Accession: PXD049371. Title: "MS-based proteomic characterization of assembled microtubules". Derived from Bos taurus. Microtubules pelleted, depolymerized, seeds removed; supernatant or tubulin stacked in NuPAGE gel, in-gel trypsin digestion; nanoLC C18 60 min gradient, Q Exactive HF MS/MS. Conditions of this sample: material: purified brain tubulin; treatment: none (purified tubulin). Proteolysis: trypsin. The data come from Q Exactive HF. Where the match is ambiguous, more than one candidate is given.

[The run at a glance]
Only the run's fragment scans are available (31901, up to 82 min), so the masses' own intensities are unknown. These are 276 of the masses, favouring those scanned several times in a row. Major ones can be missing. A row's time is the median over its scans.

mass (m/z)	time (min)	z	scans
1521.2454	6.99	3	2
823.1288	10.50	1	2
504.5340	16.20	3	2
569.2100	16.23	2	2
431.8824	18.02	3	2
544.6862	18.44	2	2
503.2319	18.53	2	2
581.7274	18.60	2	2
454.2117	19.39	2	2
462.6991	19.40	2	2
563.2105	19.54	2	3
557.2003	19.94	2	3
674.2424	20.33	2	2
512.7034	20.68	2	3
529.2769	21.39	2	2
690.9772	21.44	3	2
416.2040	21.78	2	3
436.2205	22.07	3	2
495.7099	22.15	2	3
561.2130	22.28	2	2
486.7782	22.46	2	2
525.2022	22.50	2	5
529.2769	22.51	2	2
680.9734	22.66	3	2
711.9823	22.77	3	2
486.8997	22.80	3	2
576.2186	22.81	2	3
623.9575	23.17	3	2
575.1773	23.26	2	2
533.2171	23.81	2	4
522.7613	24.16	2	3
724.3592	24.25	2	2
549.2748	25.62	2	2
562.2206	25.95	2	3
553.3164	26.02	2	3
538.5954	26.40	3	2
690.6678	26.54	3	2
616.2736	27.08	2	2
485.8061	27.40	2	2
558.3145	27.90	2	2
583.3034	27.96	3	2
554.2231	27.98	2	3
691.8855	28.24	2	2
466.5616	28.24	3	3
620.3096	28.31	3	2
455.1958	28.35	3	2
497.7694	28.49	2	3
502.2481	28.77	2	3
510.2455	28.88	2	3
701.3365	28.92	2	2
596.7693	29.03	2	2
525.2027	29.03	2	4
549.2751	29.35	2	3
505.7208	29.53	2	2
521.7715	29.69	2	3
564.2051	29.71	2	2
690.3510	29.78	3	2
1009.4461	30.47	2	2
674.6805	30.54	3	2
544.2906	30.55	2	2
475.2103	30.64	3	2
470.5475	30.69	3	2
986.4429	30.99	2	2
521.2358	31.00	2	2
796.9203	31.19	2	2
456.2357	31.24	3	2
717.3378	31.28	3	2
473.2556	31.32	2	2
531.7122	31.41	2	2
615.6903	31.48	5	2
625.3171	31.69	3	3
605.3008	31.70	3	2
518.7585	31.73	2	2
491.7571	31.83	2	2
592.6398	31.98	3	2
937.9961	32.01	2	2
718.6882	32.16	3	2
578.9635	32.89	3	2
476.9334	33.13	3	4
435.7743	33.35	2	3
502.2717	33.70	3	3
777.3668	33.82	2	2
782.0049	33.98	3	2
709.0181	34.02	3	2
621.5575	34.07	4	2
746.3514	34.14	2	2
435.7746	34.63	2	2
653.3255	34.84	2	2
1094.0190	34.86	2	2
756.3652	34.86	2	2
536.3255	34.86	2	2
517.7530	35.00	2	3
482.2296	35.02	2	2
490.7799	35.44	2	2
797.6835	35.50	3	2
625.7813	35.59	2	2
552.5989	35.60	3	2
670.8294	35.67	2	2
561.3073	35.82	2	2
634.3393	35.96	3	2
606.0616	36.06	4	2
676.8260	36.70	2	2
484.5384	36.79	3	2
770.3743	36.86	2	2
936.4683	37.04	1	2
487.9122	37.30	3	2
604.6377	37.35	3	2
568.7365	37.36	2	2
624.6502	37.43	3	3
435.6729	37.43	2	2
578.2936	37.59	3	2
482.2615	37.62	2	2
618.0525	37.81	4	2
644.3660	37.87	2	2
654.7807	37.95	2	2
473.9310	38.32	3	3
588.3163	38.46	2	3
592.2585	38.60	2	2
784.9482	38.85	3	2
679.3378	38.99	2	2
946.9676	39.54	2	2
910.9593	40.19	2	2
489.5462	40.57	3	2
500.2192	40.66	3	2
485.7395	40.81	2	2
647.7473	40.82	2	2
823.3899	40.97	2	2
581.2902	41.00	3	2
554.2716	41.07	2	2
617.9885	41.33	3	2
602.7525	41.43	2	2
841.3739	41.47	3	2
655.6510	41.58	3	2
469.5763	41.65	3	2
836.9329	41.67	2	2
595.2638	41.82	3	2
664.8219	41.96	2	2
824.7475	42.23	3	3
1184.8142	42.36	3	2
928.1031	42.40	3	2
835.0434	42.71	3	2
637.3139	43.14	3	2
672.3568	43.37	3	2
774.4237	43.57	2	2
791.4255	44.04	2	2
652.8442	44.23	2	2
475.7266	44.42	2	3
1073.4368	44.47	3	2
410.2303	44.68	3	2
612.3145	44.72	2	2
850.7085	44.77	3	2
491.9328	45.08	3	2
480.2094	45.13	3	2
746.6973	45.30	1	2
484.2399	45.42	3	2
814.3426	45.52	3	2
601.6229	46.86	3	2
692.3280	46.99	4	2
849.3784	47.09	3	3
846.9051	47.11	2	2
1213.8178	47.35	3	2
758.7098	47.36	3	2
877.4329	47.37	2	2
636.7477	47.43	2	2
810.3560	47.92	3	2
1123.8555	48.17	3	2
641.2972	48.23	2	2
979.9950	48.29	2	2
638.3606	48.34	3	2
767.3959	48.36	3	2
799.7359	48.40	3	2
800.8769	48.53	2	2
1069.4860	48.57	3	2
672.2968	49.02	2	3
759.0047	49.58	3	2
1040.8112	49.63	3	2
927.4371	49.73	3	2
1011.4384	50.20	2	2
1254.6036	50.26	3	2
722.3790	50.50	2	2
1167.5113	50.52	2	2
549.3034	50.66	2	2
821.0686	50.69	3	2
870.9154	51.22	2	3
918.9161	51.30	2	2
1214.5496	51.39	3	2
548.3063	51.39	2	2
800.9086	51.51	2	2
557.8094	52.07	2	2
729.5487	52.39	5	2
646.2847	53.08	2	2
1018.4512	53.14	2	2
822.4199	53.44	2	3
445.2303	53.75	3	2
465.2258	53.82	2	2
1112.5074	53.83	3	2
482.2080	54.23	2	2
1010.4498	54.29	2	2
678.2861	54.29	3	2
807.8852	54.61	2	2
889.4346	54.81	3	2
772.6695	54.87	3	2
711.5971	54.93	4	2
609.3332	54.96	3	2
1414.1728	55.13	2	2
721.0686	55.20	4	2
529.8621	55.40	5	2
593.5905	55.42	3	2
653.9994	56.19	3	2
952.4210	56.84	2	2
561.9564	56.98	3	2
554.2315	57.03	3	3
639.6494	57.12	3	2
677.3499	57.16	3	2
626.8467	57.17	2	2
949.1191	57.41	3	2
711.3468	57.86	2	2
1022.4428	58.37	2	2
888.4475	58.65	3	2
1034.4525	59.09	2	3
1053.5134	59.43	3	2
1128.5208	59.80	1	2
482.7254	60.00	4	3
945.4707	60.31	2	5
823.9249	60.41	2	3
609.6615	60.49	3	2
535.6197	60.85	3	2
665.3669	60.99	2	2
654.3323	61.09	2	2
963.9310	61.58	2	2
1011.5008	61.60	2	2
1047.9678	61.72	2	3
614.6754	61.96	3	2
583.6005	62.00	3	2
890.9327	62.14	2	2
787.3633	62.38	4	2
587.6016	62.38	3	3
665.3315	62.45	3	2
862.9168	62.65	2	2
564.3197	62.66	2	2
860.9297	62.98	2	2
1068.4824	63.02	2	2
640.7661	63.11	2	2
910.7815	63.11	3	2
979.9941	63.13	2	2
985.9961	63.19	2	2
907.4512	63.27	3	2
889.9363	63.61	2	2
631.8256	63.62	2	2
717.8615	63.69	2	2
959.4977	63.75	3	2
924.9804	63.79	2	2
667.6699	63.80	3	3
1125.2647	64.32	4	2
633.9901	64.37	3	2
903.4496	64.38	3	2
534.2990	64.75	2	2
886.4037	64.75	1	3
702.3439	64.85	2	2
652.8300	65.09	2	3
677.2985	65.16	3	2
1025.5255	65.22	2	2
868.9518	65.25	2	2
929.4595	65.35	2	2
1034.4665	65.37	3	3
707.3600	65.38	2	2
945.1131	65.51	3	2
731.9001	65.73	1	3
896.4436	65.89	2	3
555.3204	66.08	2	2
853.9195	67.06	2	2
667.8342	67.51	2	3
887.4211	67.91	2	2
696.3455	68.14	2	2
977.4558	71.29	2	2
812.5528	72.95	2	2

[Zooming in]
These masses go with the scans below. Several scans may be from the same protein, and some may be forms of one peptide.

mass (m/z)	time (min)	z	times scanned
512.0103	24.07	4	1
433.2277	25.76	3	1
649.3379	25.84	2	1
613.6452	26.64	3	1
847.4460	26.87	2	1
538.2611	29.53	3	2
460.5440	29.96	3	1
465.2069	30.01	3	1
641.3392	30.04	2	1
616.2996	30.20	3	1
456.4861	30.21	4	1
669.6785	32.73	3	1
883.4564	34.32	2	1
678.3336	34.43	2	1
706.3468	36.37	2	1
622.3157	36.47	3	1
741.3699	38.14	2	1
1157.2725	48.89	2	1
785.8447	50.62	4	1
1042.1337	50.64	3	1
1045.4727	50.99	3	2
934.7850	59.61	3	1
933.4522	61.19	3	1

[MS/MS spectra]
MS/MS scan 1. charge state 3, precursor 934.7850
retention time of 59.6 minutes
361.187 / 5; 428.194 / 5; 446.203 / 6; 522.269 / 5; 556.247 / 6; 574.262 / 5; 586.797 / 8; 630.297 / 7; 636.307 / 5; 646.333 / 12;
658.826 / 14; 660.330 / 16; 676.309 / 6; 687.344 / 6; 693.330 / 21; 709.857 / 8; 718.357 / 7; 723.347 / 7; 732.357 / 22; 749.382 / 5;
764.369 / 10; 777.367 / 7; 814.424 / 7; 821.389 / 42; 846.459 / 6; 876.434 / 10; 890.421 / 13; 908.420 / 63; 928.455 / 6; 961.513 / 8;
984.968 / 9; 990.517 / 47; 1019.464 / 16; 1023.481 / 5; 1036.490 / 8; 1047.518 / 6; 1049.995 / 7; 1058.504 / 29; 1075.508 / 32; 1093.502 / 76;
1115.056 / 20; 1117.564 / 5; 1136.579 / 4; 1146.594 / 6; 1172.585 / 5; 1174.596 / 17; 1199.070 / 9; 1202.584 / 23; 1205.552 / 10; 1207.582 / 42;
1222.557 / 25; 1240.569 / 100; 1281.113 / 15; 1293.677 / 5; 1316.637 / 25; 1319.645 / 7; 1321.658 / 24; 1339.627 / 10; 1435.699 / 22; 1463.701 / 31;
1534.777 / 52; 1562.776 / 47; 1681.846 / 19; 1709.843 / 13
Peptide call: SGPFGQIFRPDNFVFGQSGAGNNW(kyn)AK [fairly confident]
Marked peaks: int. NFV = 361.187; b5-H2O = 428.194; b5 = 446.203; y4 = 522.269; b6-H2O = 556.247; b6 = 574.262; y5 = 636.307; b12++ = 658.826; y6-NH3 = 676.309; b7 = 687.344; y6 = 693.330; b13-H2O++ = 723.347; b13++ = 732.357; y7 = 764.369; y8 = 821.389; y9 = 908.420; y18++ = 984.968; b9 = 990.517; y10 = 1036.490; y19-NH3++ = 1049.995; y19++ = 1058.504; y11 = 1093.502; a11 = 1174.596; y22-NH3++ = 1199.070; b11 = 1202.584; y22++ = 1207.582; y12-H2O = 1222.557; y12 = 1240.569; y23++ = 1281.113; b12 = 1316.637; y13 = 1339.627; b13 = 1463.701; a14 = 1534.777; b14 = 1562.776; a15 = 1681.846; b15 = 1709.843

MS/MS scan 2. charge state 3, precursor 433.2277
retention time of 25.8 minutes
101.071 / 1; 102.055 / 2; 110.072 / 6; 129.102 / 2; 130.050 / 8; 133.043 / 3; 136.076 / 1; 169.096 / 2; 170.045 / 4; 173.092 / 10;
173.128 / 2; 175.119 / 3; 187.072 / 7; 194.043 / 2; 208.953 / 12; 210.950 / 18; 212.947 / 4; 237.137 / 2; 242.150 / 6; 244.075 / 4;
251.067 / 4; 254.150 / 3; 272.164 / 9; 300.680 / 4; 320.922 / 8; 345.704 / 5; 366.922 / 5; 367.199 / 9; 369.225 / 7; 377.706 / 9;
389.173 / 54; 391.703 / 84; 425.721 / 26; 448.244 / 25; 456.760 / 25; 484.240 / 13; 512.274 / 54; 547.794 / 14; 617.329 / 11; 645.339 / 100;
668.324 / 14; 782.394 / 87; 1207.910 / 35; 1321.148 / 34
Peptide call: M(ox)REIVHLQAGQ [tentative] / M(ox)REIVHIQAGQ [tentative]
These differ only by I and L, which have the same mass.
Marked peaks for the leading candidate: imm Q = 101.071; imm E = 102.055; imm H = 110.072; y1-NH3 = 130.050; y2-NH3 = 187.072; int. LQ = 242.150; b6++ = 391.703; b7++ = 448.244; b8++ = 512.274; b9++ = 547.794; b5 = 645.339; b6 = 782.394

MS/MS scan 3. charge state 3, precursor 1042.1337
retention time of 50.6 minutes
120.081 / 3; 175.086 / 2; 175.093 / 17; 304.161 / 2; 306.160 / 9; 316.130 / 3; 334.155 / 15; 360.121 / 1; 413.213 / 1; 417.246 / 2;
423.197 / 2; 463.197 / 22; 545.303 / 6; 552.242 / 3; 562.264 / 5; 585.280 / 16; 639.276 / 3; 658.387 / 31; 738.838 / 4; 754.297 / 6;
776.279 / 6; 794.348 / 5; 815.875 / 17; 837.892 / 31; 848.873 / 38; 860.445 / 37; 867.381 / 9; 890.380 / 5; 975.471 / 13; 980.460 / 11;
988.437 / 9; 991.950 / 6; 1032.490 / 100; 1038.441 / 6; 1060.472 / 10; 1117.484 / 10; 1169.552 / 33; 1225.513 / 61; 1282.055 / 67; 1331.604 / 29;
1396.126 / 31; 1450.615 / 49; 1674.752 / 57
Peptide call: FWEVISDEHGIDPTGSYHGDSDLQLER and a sodium ion in place of a proton (+21.982 Da), position not fixed by the fragments [fairly confident]
Marked peaks: imm F = 120.081; y2 = 304.161; a2 = 306.160; int. WE = 316.130; b2 = 334.155; y3 = 417.246; int. HGID = 423.197; b3 = 463.197; y4 = 545.303; b4 = 562.264; y10++ = 585.280; y5 = 658.387; y13++ = 738.838; y15++ = 837.892; y7 = 860.445; y8 = 975.471; y18++ = 980.460; y9 = 1032.490; y10 = 1169.552; y22++ = 1225.513; y23++ = 1282.055; y24++ = 1331.604; y25++ = 1396.126; b12 = 1450.615; y15 = 1674.752

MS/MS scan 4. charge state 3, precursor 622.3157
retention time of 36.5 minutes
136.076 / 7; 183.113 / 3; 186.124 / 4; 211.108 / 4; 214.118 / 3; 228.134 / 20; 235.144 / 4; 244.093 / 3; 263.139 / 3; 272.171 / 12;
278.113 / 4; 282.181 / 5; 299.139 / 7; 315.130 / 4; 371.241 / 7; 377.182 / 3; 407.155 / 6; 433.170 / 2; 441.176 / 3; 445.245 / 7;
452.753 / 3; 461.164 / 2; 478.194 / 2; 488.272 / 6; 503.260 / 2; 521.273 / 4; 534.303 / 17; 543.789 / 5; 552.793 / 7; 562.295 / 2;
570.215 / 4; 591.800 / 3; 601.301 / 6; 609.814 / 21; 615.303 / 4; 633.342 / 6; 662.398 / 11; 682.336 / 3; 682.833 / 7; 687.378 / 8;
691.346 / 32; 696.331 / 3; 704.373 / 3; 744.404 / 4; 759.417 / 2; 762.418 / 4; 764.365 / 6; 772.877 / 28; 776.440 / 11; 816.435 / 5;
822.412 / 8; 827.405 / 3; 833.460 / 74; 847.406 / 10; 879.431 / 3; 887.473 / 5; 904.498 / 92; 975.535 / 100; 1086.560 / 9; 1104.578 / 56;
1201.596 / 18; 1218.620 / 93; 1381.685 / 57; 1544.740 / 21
Peptide call: (ac)-EIVHLQAGQC(cam)GNQIGAK [doubtful] / (ac)-EIVHIQAGQC(cam)GNQIGAK [doubtful]
These differ only by I and L, which have the same mass.
Marked peaks for the leading candidate: b4-H2O = 503.260; b4 = 521.273; y7 = 687.378; b6-H2O = 744.404; b6 = 762.418; b7-NH3 = 816.435; b7 = 833.460; y8 = 847.406

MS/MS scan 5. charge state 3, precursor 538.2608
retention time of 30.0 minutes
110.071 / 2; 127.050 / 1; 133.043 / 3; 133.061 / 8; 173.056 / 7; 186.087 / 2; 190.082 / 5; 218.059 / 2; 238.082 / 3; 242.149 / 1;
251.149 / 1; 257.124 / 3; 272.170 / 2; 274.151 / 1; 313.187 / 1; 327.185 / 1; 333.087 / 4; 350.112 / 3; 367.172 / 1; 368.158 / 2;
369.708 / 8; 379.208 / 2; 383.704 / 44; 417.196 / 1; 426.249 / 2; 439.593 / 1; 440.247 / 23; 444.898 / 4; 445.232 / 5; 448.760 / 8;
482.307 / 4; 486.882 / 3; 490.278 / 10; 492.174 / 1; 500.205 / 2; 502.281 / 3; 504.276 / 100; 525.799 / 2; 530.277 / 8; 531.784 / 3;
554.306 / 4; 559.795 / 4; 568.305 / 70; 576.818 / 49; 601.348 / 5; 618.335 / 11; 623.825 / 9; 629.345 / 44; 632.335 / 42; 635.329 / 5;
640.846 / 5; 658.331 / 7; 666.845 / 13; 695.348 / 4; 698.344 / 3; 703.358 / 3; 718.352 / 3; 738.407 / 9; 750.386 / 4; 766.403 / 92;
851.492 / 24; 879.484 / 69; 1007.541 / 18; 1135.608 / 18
Peptide call: MREIVHLQAGQC(cam)GN [tentative] / MREIVHIQAGQC(cam)GN [tentative]
These differ only by I and L, which have the same mass.
Marked peaks for the leading candidate: imm H = 110.071; imm C(cam) = 133.043; y1 = 133.061; y2-NH3 = 173.056; int. GQ = 186.087; y2 = 190.082; int. C(cam)G = 218.059; int. LQ = 242.149; int. HL = 251.149; int. QAG = 257.124; int. LQA = 313.187; y3-NH3 = 333.087; y3 = 350.112; int. HLQ = 379.208; b6++ = 383.704; b3 = 417.196; b7++ = 440.247; a4 = 502.281; b8++ = 504.276; b4 = 530.277; b10-NH3++ = 559.795; b10++ = 568.305; a5 = 601.348; b11-NH3++ = 623.825; b5 = 629.345; b11++ = 632.335; a6 = 738.407; b6 = 766.403; a7 = 851.492; b7 = 879.484; b8 = 1007.541; b10 = 1135.608

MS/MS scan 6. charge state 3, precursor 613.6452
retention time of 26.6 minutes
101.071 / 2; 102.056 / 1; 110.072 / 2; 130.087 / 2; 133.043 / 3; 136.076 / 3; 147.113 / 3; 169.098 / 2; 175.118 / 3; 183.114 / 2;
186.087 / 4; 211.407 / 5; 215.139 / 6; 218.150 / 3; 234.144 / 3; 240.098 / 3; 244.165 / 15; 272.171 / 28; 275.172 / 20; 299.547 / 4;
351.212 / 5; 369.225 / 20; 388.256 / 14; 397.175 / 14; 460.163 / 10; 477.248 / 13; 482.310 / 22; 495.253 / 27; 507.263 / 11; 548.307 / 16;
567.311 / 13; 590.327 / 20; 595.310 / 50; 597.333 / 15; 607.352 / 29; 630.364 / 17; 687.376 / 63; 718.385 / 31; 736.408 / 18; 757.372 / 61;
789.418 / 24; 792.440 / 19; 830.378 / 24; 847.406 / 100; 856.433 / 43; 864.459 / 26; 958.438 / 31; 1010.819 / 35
Peptide call: EIVH(ox)LQAGQC(cam)GNQIGAK [doubtful] / EIVH(ox)IQAGQC(cam)GNQIGAK [doubtful]
These differ only by I and L, which have the same mass.
Marked peaks for the leading candidate: imm Q = 101.071; a1 = 102.056; imm H = 110.072; y1-NH3 = 130.087; imm C(cam) = 133.043; y1 = 147.113; int. GQ = 186.087; a2 = 215.139; y2 = 218.150; y3 = 275.172; y4 = 388.256; int. QC(cam)GN = 460.163; b4-H2O = 477.248; b4 = 495.253; b5-H2O = 590.327; y6 = 630.364; y7 = 687.376; b6-H2O = 718.385; b6 = 736.408; b7-H2O = 789.418; y8-NH3 = 830.378; y8 = 847.406; b8 = 864.459; y9-NH3 = 958.438

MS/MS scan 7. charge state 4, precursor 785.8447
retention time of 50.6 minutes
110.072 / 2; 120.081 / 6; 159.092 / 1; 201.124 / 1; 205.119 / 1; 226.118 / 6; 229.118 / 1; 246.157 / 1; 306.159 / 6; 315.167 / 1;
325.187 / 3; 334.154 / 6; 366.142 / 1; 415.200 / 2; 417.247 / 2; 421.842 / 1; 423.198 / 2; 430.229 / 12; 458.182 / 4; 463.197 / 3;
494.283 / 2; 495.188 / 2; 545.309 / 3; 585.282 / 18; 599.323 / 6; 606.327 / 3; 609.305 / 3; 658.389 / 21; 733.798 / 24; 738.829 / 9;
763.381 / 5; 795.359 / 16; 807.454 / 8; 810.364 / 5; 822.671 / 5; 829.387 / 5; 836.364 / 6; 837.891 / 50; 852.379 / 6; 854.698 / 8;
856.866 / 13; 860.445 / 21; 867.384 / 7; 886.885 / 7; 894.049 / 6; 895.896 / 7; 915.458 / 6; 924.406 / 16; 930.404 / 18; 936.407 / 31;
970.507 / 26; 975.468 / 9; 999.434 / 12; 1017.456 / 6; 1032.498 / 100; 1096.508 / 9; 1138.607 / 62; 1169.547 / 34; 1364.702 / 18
Compared with scan 3, this peptide measures about 15.97 Da heavier. The peaks in common include that scan's y5, y7, y8, y9, y10, y10++, y13++ and y15++.
Peptide call: FWEVISDEHGIDPTGSYHGDSDLQLER with a calcium ion in place of two protons (+37.947 Da); the site is not settled [fairly confident]
Marked peaks: imm H = 110.072; imm F = 120.081; imm W = 159.092; int. IS = 201.124; int. EV = 229.118; a2 = 306.159; b2 = 334.154; int. WEV = 415.200; y3 = 417.247; b3 = 463.197; y4 = 545.309; y10++ = 585.282; y5 = 658.389; b12++ = 733.798; y13++ = 738.829; y22+++ = 822.671; y15-NH3++ = 829.387; y15++ = 837.891; y7 = 860.445; y25+++ = 936.407; y8 = 975.468; y18++ = 999.434; y9 = 1032.498; y10 = 1169.547

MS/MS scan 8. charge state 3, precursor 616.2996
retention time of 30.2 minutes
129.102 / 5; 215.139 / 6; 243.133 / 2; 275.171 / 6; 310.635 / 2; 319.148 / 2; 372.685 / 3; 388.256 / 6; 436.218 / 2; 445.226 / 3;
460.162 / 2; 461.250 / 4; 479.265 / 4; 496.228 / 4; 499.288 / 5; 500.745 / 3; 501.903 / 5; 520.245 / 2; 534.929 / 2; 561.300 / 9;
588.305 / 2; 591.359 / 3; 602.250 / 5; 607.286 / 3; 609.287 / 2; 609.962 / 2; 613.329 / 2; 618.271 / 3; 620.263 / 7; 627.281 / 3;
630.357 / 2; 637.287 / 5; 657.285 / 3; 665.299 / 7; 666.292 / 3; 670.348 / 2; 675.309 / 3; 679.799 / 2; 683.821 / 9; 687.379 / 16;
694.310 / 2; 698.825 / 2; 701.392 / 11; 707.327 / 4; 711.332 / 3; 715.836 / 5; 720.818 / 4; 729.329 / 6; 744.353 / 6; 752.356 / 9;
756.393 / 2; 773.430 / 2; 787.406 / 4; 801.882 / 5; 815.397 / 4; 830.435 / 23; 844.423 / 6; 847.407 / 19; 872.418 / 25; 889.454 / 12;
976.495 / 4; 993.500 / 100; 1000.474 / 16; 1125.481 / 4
Peptide call: no confident match

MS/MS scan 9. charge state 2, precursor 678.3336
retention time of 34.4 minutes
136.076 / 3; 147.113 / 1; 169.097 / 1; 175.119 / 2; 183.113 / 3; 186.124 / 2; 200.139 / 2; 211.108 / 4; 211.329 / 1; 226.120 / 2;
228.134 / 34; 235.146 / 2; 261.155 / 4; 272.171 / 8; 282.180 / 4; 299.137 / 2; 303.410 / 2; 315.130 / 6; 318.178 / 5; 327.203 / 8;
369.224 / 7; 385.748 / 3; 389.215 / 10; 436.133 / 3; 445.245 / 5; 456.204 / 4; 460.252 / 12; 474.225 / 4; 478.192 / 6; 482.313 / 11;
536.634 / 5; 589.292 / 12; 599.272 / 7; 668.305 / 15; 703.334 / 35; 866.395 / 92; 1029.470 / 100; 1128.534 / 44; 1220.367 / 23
Peptide call: INVYYNEAAGNK [confident]
Marked peaks: imm Y = 136.076; y1 = 147.113; a2 = 200.139; b2-NH3 = 211.108; b2 = 228.134; y2 = 261.155; int. NEA = 315.130; y3 = 318.178; b3 = 327.203; y4 = 389.215; y5 = 460.252; int. YNEA = 478.192; y6 = 589.292; y7 = 703.334; y8 = 866.395; y9 = 1029.470; y10 = 1128.534

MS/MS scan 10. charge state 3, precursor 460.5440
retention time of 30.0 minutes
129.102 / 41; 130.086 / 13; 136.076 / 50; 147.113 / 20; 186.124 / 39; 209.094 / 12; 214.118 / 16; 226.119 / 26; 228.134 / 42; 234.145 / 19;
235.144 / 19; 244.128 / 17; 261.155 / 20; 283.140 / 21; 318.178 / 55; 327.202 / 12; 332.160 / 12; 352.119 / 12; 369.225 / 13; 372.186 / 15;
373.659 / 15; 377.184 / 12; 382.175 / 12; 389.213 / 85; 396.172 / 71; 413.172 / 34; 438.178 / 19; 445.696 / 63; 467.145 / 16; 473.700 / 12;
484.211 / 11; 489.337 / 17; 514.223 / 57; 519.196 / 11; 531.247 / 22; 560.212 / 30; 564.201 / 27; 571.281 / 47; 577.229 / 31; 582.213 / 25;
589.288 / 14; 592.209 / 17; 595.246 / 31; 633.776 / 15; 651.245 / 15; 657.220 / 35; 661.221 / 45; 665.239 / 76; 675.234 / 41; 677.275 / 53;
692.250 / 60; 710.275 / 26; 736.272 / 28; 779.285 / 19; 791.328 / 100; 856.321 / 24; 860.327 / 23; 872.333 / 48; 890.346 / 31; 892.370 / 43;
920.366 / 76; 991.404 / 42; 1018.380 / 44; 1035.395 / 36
Peptide call: not identified

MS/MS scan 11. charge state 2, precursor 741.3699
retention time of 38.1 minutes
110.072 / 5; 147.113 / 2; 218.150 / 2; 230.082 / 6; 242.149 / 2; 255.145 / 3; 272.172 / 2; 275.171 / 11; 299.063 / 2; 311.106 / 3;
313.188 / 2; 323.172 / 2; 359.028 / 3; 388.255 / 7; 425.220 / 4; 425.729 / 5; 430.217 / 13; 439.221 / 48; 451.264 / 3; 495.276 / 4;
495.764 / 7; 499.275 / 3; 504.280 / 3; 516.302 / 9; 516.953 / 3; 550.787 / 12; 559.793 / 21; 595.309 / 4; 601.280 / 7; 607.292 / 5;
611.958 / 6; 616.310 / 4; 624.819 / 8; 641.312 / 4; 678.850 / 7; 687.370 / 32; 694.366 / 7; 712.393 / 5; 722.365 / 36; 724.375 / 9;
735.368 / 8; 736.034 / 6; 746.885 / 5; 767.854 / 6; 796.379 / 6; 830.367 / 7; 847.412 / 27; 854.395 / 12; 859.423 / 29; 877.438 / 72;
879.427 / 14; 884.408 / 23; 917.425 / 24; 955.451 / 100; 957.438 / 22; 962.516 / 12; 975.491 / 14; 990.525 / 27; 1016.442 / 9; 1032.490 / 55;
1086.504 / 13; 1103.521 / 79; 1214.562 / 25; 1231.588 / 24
Peptide call: HLQAGQC(cam)GNQIGAK [tentative] / HIQAGQC(cam)GNQIGAK [tentative]
These differ only by I and L, which have the same mass.
Marked peaks for the leading candidate: imm H = 110.072; y1 = 147.113; y2 = 218.150; int. IGA = 242.149; y3 = 275.171; int. LQA = 313.188; y4 = 388.255; y7 = 687.370; y8 = 847.412; y10 = 1032.490; y11-NH3 = 1086.504; y11 = 1103.521; y12-NH3 = 1214.562; y12 = 1231.588

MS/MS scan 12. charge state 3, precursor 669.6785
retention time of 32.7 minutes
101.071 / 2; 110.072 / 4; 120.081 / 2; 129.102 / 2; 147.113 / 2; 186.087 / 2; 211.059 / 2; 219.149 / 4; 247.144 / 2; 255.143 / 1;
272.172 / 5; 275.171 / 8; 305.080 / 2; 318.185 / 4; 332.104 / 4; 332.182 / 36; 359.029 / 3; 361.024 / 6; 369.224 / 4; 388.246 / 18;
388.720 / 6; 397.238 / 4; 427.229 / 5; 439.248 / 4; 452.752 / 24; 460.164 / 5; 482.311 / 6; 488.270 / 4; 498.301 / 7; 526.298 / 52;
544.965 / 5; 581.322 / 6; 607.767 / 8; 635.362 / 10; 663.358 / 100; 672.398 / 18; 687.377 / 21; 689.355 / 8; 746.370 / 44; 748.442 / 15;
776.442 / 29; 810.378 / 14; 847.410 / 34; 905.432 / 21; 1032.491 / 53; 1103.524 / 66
Peptide call: (fo)-REIVHLQAGQC(cam)GNQIGAK [tentative] / (fo)-REIVHIQAGQC(cam)GNQIGAK [tentative]
These differ only by I and L, which have the same mass.
Marked peaks for the leading candidate: imm Q = 101.071; imm H = 110.072; y1-H2O = 129.102; y1 = 147.113; int. GQ = 186.087; y3 = 275.171; int. C(cam)GN = 332.104; b5++ = 332.182; b6++ = 388.720; b3 = 427.229; b7++ = 452.752; int. QC(cam)GN = 460.164; b8++ = 488.270; a4 = 498.301; b4 = 526.298; a5 = 635.362; b5 = 663.358; y7 = 687.377; a6 = 748.442; b6 = 776.442; y8 = 847.410; y10 = 1032.491; y11 = 1103.524

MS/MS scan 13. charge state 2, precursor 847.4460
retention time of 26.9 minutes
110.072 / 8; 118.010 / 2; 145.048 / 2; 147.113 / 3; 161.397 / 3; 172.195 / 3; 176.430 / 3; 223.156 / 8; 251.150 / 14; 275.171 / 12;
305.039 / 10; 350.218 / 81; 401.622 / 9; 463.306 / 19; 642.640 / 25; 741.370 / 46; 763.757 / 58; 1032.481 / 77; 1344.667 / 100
Peptide call: IVHLQAGQC(cam)GNQIGAK [tentative] / IVHIQAGQC(cam)GNQIGAK [tentative]
These differ only by I and L, which have the same mass.
Marked peaks for the leading candidate: imm H = 110.072; y1 = 147.113; int. HL-CO = 223.156; int. HL = 251.150; y3 = 275.171; b3 = 350.218; b4 = 463.306; y14++ = 741.370; y10 = 1032.481; y13 = 1344.667

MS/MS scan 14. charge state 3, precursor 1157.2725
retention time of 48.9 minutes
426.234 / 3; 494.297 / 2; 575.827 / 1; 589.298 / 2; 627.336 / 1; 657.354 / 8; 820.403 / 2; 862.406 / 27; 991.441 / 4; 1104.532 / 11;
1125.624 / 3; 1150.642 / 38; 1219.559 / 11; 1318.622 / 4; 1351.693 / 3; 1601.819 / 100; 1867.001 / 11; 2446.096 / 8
Peptide call: INVYYNEAAGNKYVPRAILVDLEPGTMDSVR as its M+2 isotope [doubtful] / INVYYNEAAGN(deam)KYVPRAILVDLEPGTMDSVR as its M+1 isotope [doubtful]
Deamidation and a 13C precursor both add about 1 Da.
Marked peaks for the leading candidate: y8 = 862.406; y9 = 991.441; y10 = 1104.532; y11 = 1219.559; y12 = 1318.622

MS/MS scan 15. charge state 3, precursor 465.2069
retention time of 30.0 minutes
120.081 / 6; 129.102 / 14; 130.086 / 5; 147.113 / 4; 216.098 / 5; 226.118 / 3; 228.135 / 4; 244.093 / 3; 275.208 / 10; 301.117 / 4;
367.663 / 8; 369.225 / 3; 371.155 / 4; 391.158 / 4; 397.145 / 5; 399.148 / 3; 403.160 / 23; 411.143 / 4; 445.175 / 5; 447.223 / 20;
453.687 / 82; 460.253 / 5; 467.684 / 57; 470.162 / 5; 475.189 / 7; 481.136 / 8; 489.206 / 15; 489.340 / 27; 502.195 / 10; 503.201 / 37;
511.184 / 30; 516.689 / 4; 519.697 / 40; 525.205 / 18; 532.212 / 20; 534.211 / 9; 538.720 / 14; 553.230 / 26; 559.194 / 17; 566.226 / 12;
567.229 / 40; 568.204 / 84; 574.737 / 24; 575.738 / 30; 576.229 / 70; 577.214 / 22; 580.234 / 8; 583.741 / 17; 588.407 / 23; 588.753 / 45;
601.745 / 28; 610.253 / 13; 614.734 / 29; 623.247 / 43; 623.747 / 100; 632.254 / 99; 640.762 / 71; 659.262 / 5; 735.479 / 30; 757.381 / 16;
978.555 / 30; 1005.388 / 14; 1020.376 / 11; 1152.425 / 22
Compared with scan 9, the neutral mass is about 37.95 Da heavier. The peaks in common include scan 9's b2, y1 and y5.
Peptide call: INVYYNEAAGNK + a calcium ion in place of two protons (+37.947 Da) (site open) [fairly confident]
Marked peaks: y1-H2O = 129.102; y1-NH3 = 130.086; y1 = 147.113; b2 = 228.135; y5 = 460.253; y9-H2O++ = 525.205; y9++ = 534.211; y10-H2O++ = 574.737; y10++ = 583.741; y11-NH3++ = 632.254; y11++ = 640.762; b8 = 1005.388

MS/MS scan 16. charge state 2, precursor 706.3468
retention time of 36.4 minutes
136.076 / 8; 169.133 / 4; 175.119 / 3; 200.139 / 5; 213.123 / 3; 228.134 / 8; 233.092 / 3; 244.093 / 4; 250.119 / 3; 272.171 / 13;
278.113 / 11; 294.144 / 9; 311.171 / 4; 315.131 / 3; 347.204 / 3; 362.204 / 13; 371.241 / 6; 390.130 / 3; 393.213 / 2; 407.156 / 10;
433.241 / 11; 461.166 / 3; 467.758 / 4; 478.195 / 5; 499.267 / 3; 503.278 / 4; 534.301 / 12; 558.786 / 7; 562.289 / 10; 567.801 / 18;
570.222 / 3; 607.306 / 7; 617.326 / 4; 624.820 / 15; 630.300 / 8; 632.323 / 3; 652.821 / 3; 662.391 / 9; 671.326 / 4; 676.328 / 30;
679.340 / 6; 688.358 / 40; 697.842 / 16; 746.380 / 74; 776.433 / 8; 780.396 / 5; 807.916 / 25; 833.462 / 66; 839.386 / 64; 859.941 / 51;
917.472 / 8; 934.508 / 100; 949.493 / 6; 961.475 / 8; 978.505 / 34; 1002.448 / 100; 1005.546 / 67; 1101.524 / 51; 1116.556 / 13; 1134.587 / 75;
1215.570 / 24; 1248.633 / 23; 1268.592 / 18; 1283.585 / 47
Peptide call: YNEATGNKYVPR [fairly confident]
Marked peaks: imm Y = 136.076; y1 = 175.119; int. NE = 244.093; a2 = 250.119; y2 = 272.171; b2 = 278.113; int. NEA = 315.131; y3 = 371.241; b3-NH3 = 390.130; b3 = 407.156; b4-NH3 = 461.166; y8++ = 467.758; b4 = 478.195; y9++ = 503.278; y4 = 534.301; y10++ = 567.801; y11++ = 624.820; y5 = 662.391; precursor-NH3++ = 697.842; y6 = 776.433; y7 = 833.462; y8 = 934.508; y9 = 1005.546; y10 = 1134.587; y11 = 1248.633

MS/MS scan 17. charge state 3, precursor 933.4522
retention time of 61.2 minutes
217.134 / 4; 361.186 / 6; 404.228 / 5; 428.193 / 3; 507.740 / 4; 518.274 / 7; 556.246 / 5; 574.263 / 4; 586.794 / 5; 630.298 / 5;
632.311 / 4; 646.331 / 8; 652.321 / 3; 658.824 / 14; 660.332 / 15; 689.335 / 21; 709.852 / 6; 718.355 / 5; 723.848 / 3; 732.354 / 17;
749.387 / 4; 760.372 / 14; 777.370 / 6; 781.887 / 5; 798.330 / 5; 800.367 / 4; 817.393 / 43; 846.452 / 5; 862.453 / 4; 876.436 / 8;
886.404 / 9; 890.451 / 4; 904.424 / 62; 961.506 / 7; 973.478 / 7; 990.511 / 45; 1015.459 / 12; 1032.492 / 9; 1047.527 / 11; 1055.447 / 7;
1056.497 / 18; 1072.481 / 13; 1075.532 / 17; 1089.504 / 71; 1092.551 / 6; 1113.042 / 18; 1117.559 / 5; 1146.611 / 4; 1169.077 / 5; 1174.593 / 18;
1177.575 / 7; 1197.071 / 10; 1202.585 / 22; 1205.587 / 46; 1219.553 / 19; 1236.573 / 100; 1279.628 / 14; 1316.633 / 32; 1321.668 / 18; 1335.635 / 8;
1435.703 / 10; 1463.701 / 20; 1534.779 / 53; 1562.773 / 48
Relative to scan 1, the neutral mass is about 4.00 Da lighter. Shared peaks include scan 1's b6, b9, b11, b12, b12++, b13, b13++ and b14. Shifted by that mass: that scan's y4 to 518.274, y5 to 632.311, y6 to 689.335, y7 to 760.372, y8 to 817.393.
Peptide call: SGPFGQIFRPDNFVFGQSGAGNNWAK [confident]
Marked peaks: int. NFV = 361.186; y3 = 404.228; b5-H2O = 428.193; y10-H2O++ = 507.740; y4 = 518.274; b6-H2O = 556.246; b6 = 574.263; y5 = 632.311; b12++ = 658.824; y6 = 689.335; b13-NH3++ = 723.848; b13++ = 732.354; y7 = 760.372; b14++ = 781.887; y8-NH3 = 800.367; y8 = 817.393; y9-H2O = 886.404; y9 = 904.424; b9-NH3 = 973.478; b9 = 990.511; y10-NH3 = 1015.459; y10 = 1032.492; y19++ = 1056.497; y11-NH3 = 1072.481; y11 = 1089.504; y20++ = 1113.042; a11 = 1174.593; y22-NH3++ = 1197.071; b11 = 1202.585; y22++ = 1205.587; y12-NH3 = 1219.553; y12 = 1236.573; b12 = 1316.633; y13 = 1335.635; a13 = 1435.703; b13 = 1463.701; a14 = 1534.779; b14 = 1562.773

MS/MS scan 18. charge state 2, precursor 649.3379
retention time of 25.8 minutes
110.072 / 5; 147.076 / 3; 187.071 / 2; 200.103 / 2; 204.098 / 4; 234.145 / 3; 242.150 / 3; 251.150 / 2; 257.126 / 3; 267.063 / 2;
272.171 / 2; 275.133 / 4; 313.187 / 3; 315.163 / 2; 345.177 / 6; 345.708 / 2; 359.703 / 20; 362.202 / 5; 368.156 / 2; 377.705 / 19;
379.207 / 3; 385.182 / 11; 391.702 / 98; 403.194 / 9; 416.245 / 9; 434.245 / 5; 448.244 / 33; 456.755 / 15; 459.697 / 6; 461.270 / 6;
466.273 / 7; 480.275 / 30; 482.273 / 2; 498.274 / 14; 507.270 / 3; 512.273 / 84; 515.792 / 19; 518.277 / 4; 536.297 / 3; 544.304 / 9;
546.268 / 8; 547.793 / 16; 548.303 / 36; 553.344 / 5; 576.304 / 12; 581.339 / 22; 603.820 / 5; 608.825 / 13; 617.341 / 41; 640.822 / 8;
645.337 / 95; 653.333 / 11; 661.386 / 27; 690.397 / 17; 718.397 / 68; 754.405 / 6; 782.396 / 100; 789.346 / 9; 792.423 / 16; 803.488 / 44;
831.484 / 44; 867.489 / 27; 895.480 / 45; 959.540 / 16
Peptide call: M(ox)REIVHLQAGQ [tentative] / M(ox)REIVHIQAGQ [tentative]
These differ only by I and L, which have the same mass.
Marked peaks for the leading candidate: imm H = 110.072; y1 = 147.076; y2-NH3 = 187.071; int. QA = 200.103; y2 = 204.098; int. LQ = 242.150; int. HL = 251.150; y3-H2O = 257.126; y3 = 275.133; int. LQA = 313.187; int. HLQ = 379.207; y4-H2O = 385.182; b6++ = 391.702; y4 = 403.194; b7++ = 448.244; b4-CH4SO = 482.273; b8++ = 512.273; a4 = 518.277; b4 = 546.268; b9++ = 547.793; b10++ = 576.304; b5-CH4SO = 581.339; a5 = 617.341; precursor-NH3++ = 640.822; b5 = 645.337; y6 = 653.333; b6-CH4SO = 718.397; a6 = 754.405; b6 = 782.396; b7-CH4SO = 831.484; a7 = 867.489; b7 = 895.480; b8-CH4SO = 959.540

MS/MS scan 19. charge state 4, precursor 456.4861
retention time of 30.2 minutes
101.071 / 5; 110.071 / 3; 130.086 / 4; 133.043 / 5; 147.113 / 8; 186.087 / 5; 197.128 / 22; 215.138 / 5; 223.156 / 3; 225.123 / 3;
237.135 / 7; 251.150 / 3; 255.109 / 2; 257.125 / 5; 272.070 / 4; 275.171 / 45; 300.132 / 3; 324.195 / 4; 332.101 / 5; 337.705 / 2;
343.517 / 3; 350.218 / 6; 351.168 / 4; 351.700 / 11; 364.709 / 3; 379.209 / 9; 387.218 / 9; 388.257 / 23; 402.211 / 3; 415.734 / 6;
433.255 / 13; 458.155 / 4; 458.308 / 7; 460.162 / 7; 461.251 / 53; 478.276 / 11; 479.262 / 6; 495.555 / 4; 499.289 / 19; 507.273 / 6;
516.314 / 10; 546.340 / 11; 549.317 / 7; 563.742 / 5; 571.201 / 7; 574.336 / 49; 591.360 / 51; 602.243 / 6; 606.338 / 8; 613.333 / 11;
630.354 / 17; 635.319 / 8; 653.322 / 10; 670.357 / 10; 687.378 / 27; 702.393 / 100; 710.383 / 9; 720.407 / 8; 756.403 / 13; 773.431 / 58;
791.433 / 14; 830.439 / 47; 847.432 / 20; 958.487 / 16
Peptide call: EIVHLQAGQC(cam)GNQIGAK [tentative] / EIVHIQAGQC(cam)GNQIGAK [tentative]
These differ only by I and L, which have the same mass.
Marked peaks for the leading candidate: imm Q = 101.071; imm H = 110.071; y1-NH3 = 130.086; imm C(cam) = 133.043; y1 = 147.113; int. GQ = 186.087; a2 = 215.138; int. HL-CO = 223.156; b2-H2O = 225.123; int. VH = 237.135; int. HL = 251.150; int. QAG = 257.125; y3 = 275.171; int. GNQ = 300.132; b3-H2O = 324.195; int. C(cam)GN = 332.101; int. IVH = 350.218; b6-H2O++ = 351.700; int. HLQ = 379.209; b7-H2O++ = 387.218; y4 = 388.257; b8-H2O++ = 415.734; int. QC(cam)GN = 460.162; b4-H2O = 461.251; int. VHLQ = 478.276; b4 = 479.262; y5-NH3 = 499.289; y5 = 516.314; b5-H2O = 574.336; y6-NH3 = 613.333; y6 = 630.354; y7-NH3 = 670.357; y7 = 687.378; b6-H2O = 702.393; b6 = 720.407; b7-H2O = 773.431; b7 = 791.433

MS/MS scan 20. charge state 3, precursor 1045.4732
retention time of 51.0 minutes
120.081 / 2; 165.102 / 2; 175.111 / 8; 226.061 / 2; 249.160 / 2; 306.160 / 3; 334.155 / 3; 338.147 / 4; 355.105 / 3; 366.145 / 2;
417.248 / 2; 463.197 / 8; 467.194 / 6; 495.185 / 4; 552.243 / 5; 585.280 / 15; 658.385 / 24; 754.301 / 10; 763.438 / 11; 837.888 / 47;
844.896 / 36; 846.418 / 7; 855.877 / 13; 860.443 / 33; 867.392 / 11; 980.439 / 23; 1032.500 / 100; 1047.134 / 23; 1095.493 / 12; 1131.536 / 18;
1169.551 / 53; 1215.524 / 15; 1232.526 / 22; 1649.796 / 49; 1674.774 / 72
Peptide call: FW(diox)EVISDEHGIDPTGSYHGDSDLQLER [doubtful]
Marked peaks: imm F = 120.081; a2 = 338.147; b2 = 366.145; y3 = 417.248; a3 = 467.194; b3 = 495.185; y10++ = 585.280; y5 = 658.385; y15++ = 837.888; y7 = 860.443; y18++ = 980.439; y9 = 1032.500; y10 = 1169.551; b10 = 1232.526; y15 = 1674.774

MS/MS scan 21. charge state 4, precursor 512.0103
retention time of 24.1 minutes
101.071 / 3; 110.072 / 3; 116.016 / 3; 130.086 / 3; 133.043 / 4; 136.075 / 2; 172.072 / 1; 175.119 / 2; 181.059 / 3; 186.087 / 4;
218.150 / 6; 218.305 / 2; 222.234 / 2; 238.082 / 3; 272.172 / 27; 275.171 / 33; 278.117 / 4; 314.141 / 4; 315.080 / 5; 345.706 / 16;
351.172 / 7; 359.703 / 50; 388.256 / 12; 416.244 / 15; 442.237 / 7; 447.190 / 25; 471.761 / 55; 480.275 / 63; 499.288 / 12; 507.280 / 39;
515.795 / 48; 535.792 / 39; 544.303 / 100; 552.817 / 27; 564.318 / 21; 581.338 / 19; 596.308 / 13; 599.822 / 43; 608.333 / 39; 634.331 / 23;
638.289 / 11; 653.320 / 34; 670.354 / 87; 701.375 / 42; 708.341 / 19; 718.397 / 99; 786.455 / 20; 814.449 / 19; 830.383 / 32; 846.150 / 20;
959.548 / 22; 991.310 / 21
Peptide call: REIVHIQIGQC(cam)GNQIGAK + an aluminium ion in place of three protons (+23.958 Da) (site open) [tentative]
Marked peaks: imm Q = 101.071; imm H = 110.072; y1-NH3 = 130.086; imm C(cam) = 133.043; y2 = 218.150; y3 = 275.171; y4 = 388.256; y5-NH3 = 499.288; b8++ = 507.280; b9++ = 535.792; b10++ = 599.822; y7-NH3 = 670.354; b12++ = 708.341; y8-NH3 = 830.383

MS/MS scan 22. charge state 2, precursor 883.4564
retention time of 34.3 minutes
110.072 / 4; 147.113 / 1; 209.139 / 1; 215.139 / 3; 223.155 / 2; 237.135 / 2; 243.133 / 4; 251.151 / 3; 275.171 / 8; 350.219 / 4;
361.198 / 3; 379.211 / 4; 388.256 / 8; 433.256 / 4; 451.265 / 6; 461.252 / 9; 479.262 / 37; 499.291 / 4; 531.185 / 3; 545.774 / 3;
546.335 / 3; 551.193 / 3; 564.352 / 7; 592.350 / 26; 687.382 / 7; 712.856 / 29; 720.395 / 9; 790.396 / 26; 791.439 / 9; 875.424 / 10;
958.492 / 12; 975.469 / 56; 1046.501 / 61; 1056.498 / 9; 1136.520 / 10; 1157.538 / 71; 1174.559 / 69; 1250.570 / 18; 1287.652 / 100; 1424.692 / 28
Peptide call: EIVHLQAGQCGNQIGAK [tentative] / EIVHIQAGQCGNQIGAK [tentative]
These differ only by I and L, which have the same mass.
Marked peaks for the leading candidate: imm H = 110.072; y1 = 147.113; int. VH-CO = 209.139; a2 = 215.139; int. HL-CO = 223.155; int. VH = 237.135; b2 = 243.133; int. HL = 251.151; y3 = 275.171; int. IVH = 350.219; int. HLQ = 379.211; y4 = 388.256; a4 = 451.265; b4-H2O = 461.252; b4 = 479.262; y5-NH3 = 499.291; a5 = 564.352; b5 = 592.350; y7 = 687.382; y14++ = 712.856; b6 = 720.395; y8 = 790.396; b7 = 791.439; b9-H2O = 958.492; y10 = 975.469; y11 = 1046.501; y12-NH3 = 1157.538; y12 = 1174.559; b12 = 1250.570; y13 = 1287.652; y14 = 1424.692

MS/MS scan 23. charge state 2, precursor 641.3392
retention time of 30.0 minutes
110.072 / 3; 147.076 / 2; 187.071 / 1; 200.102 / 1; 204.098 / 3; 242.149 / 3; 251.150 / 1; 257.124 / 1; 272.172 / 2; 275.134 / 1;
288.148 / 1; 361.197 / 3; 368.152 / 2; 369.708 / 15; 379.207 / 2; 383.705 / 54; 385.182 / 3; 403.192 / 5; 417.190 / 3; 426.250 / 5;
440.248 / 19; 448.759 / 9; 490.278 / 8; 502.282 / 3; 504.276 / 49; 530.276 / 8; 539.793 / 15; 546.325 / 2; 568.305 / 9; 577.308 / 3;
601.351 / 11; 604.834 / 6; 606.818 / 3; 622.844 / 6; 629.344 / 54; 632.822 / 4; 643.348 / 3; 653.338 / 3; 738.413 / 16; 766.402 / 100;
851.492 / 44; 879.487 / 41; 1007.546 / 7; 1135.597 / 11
Peptide call: MREIVHLQAGQ [tentative] / MREIVHIQAGQ [tentative]
These differ only by I and L, which have the same mass.
Marked peaks for the leading candidate: imm H = 110.072; y1 = 147.076; y2-NH3 = 187.071; int. QA = 200.102; y2 = 204.098; int. LQ = 242.149; int. HL = 251.150; y3-H2O = 257.124; y3 = 275.134; b2 = 288.148; int. HLQ = 379.207; b6++ = 383.705; y4-H2O = 385.182; y4 = 403.192; b3 = 417.190; b7++ = 440.248; a4 = 502.282; b8++ = 504.276; b4 = 530.276; b9++ = 539.793; b10++ = 568.305; a5 = 601.351; b5 = 629.344; precursor-NH3++ = 632.822; y6 = 653.338; a6 = 738.413; b6 = 766.402; a7 = 851.492; b7 = 879.487; b8 = 1007.546; b10 = 1135.597

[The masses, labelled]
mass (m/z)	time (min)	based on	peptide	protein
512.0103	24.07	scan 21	REIVHIQIGQC(cam)GNQIGAK with an aluminium ion in place of three protons (+23.958 Da) (unlocalised) (only a guess)	a variant or close relative of TUBB2B, if the peptide is right
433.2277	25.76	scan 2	M(ox)REIVHLQAGQ (I or L uncertain)	TUBB2B (or a close relative)
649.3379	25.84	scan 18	M(ox)REIVHLQAGQ (I or L uncertain)	TUBB2B (or a close relative)
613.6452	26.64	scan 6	EIVH(ox)LQAGQC(cam)GNQIGAK (only a guess)	TUBB2B (or a close relative), if the peptide is right
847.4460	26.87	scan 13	IVHLQAGQC(cam)GNQIGAK (I or L uncertain)	TUBB2B (or a close relative)
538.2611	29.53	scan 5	MREIVHLQAGQC(cam)GN (I or L uncertain)	TUBB2B (or a close relative)
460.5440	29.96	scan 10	no label	-
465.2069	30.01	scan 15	INVYYNEAAGNK with a calcium ion in place of two protons (+37.947 Da) (unlocalised)	a variant or close relative of TUBB2B
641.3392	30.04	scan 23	MREIVHLQAGQ (I or L uncertain)	TUBB2B (or a close relative)
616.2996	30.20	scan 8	no label	-
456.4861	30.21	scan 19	EIVHLQAGQC(cam)GNQIGAK (I or L uncertain)	TUBB2B (or a close relative)
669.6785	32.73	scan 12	(fo)-REIVHLQAGQC(cam)GNQIGAK (I or L uncertain)	TUBB2B (or a close relative)
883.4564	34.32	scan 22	EIVHLQAGQCGNQIGAK (I or L uncertain)	TUBB2B (or a close relative)
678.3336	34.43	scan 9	INVYYNEAAGNK	a variant or close relative of TUBB2B
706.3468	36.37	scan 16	YNEATGNKYVPR	TUBB2B
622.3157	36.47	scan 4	(ac)-EIVHLQAGQC(cam)GNQIGAK (only a guess)	TUBB2B (or a close relative), if the peptide is right
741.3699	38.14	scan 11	HLQAGQC(cam)GNQIGAK (I or L uncertain)	TUBB2B (or a close relative)
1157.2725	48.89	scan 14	INVYYNEAAGNKYVPRAILVDLEPGTMDSVR as its M+2 isotope (only a guess)	a variant or close relative of TUBB2B, if the peptide is right
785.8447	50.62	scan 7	FWEVISDEHGIDPTGSYHGDSDLQLER, carrying a calcium ion in place of two protons (+37.947 Da) at an undetermined site	TUBB2B
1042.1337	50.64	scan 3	FWEVISDEHGIDPTGSYHGDSDLQLER with a sodium ion in place of a proton (+21.982 Da) (unlocalised)	TUBB2B
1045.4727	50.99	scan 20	FW(diox)EVISDEHGIDPTGSYHGDSDLQLER (only a guess)	TUBB2B, if the peptide is right
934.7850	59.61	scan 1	SGPFGQIFRPDNFVFGQSGAGNNW(kyn)AK	TUBB2B (or a close relative)
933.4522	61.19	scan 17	SGPFGQIFRPDNFVFGQSGAGNNWAK	TUBB2B (or a close relative)

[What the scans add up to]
- Scans 1, 2, 3, 5, 7, 9, 11, 12, 13, 15, 16, 17, 18, 19, 22 and 23: 10 peptides of Tubulin beta-2B chain (TUBB2B, Q6B856) or of its close relatives. Scans 4, 6, 14, 20 and 21 may belong here too.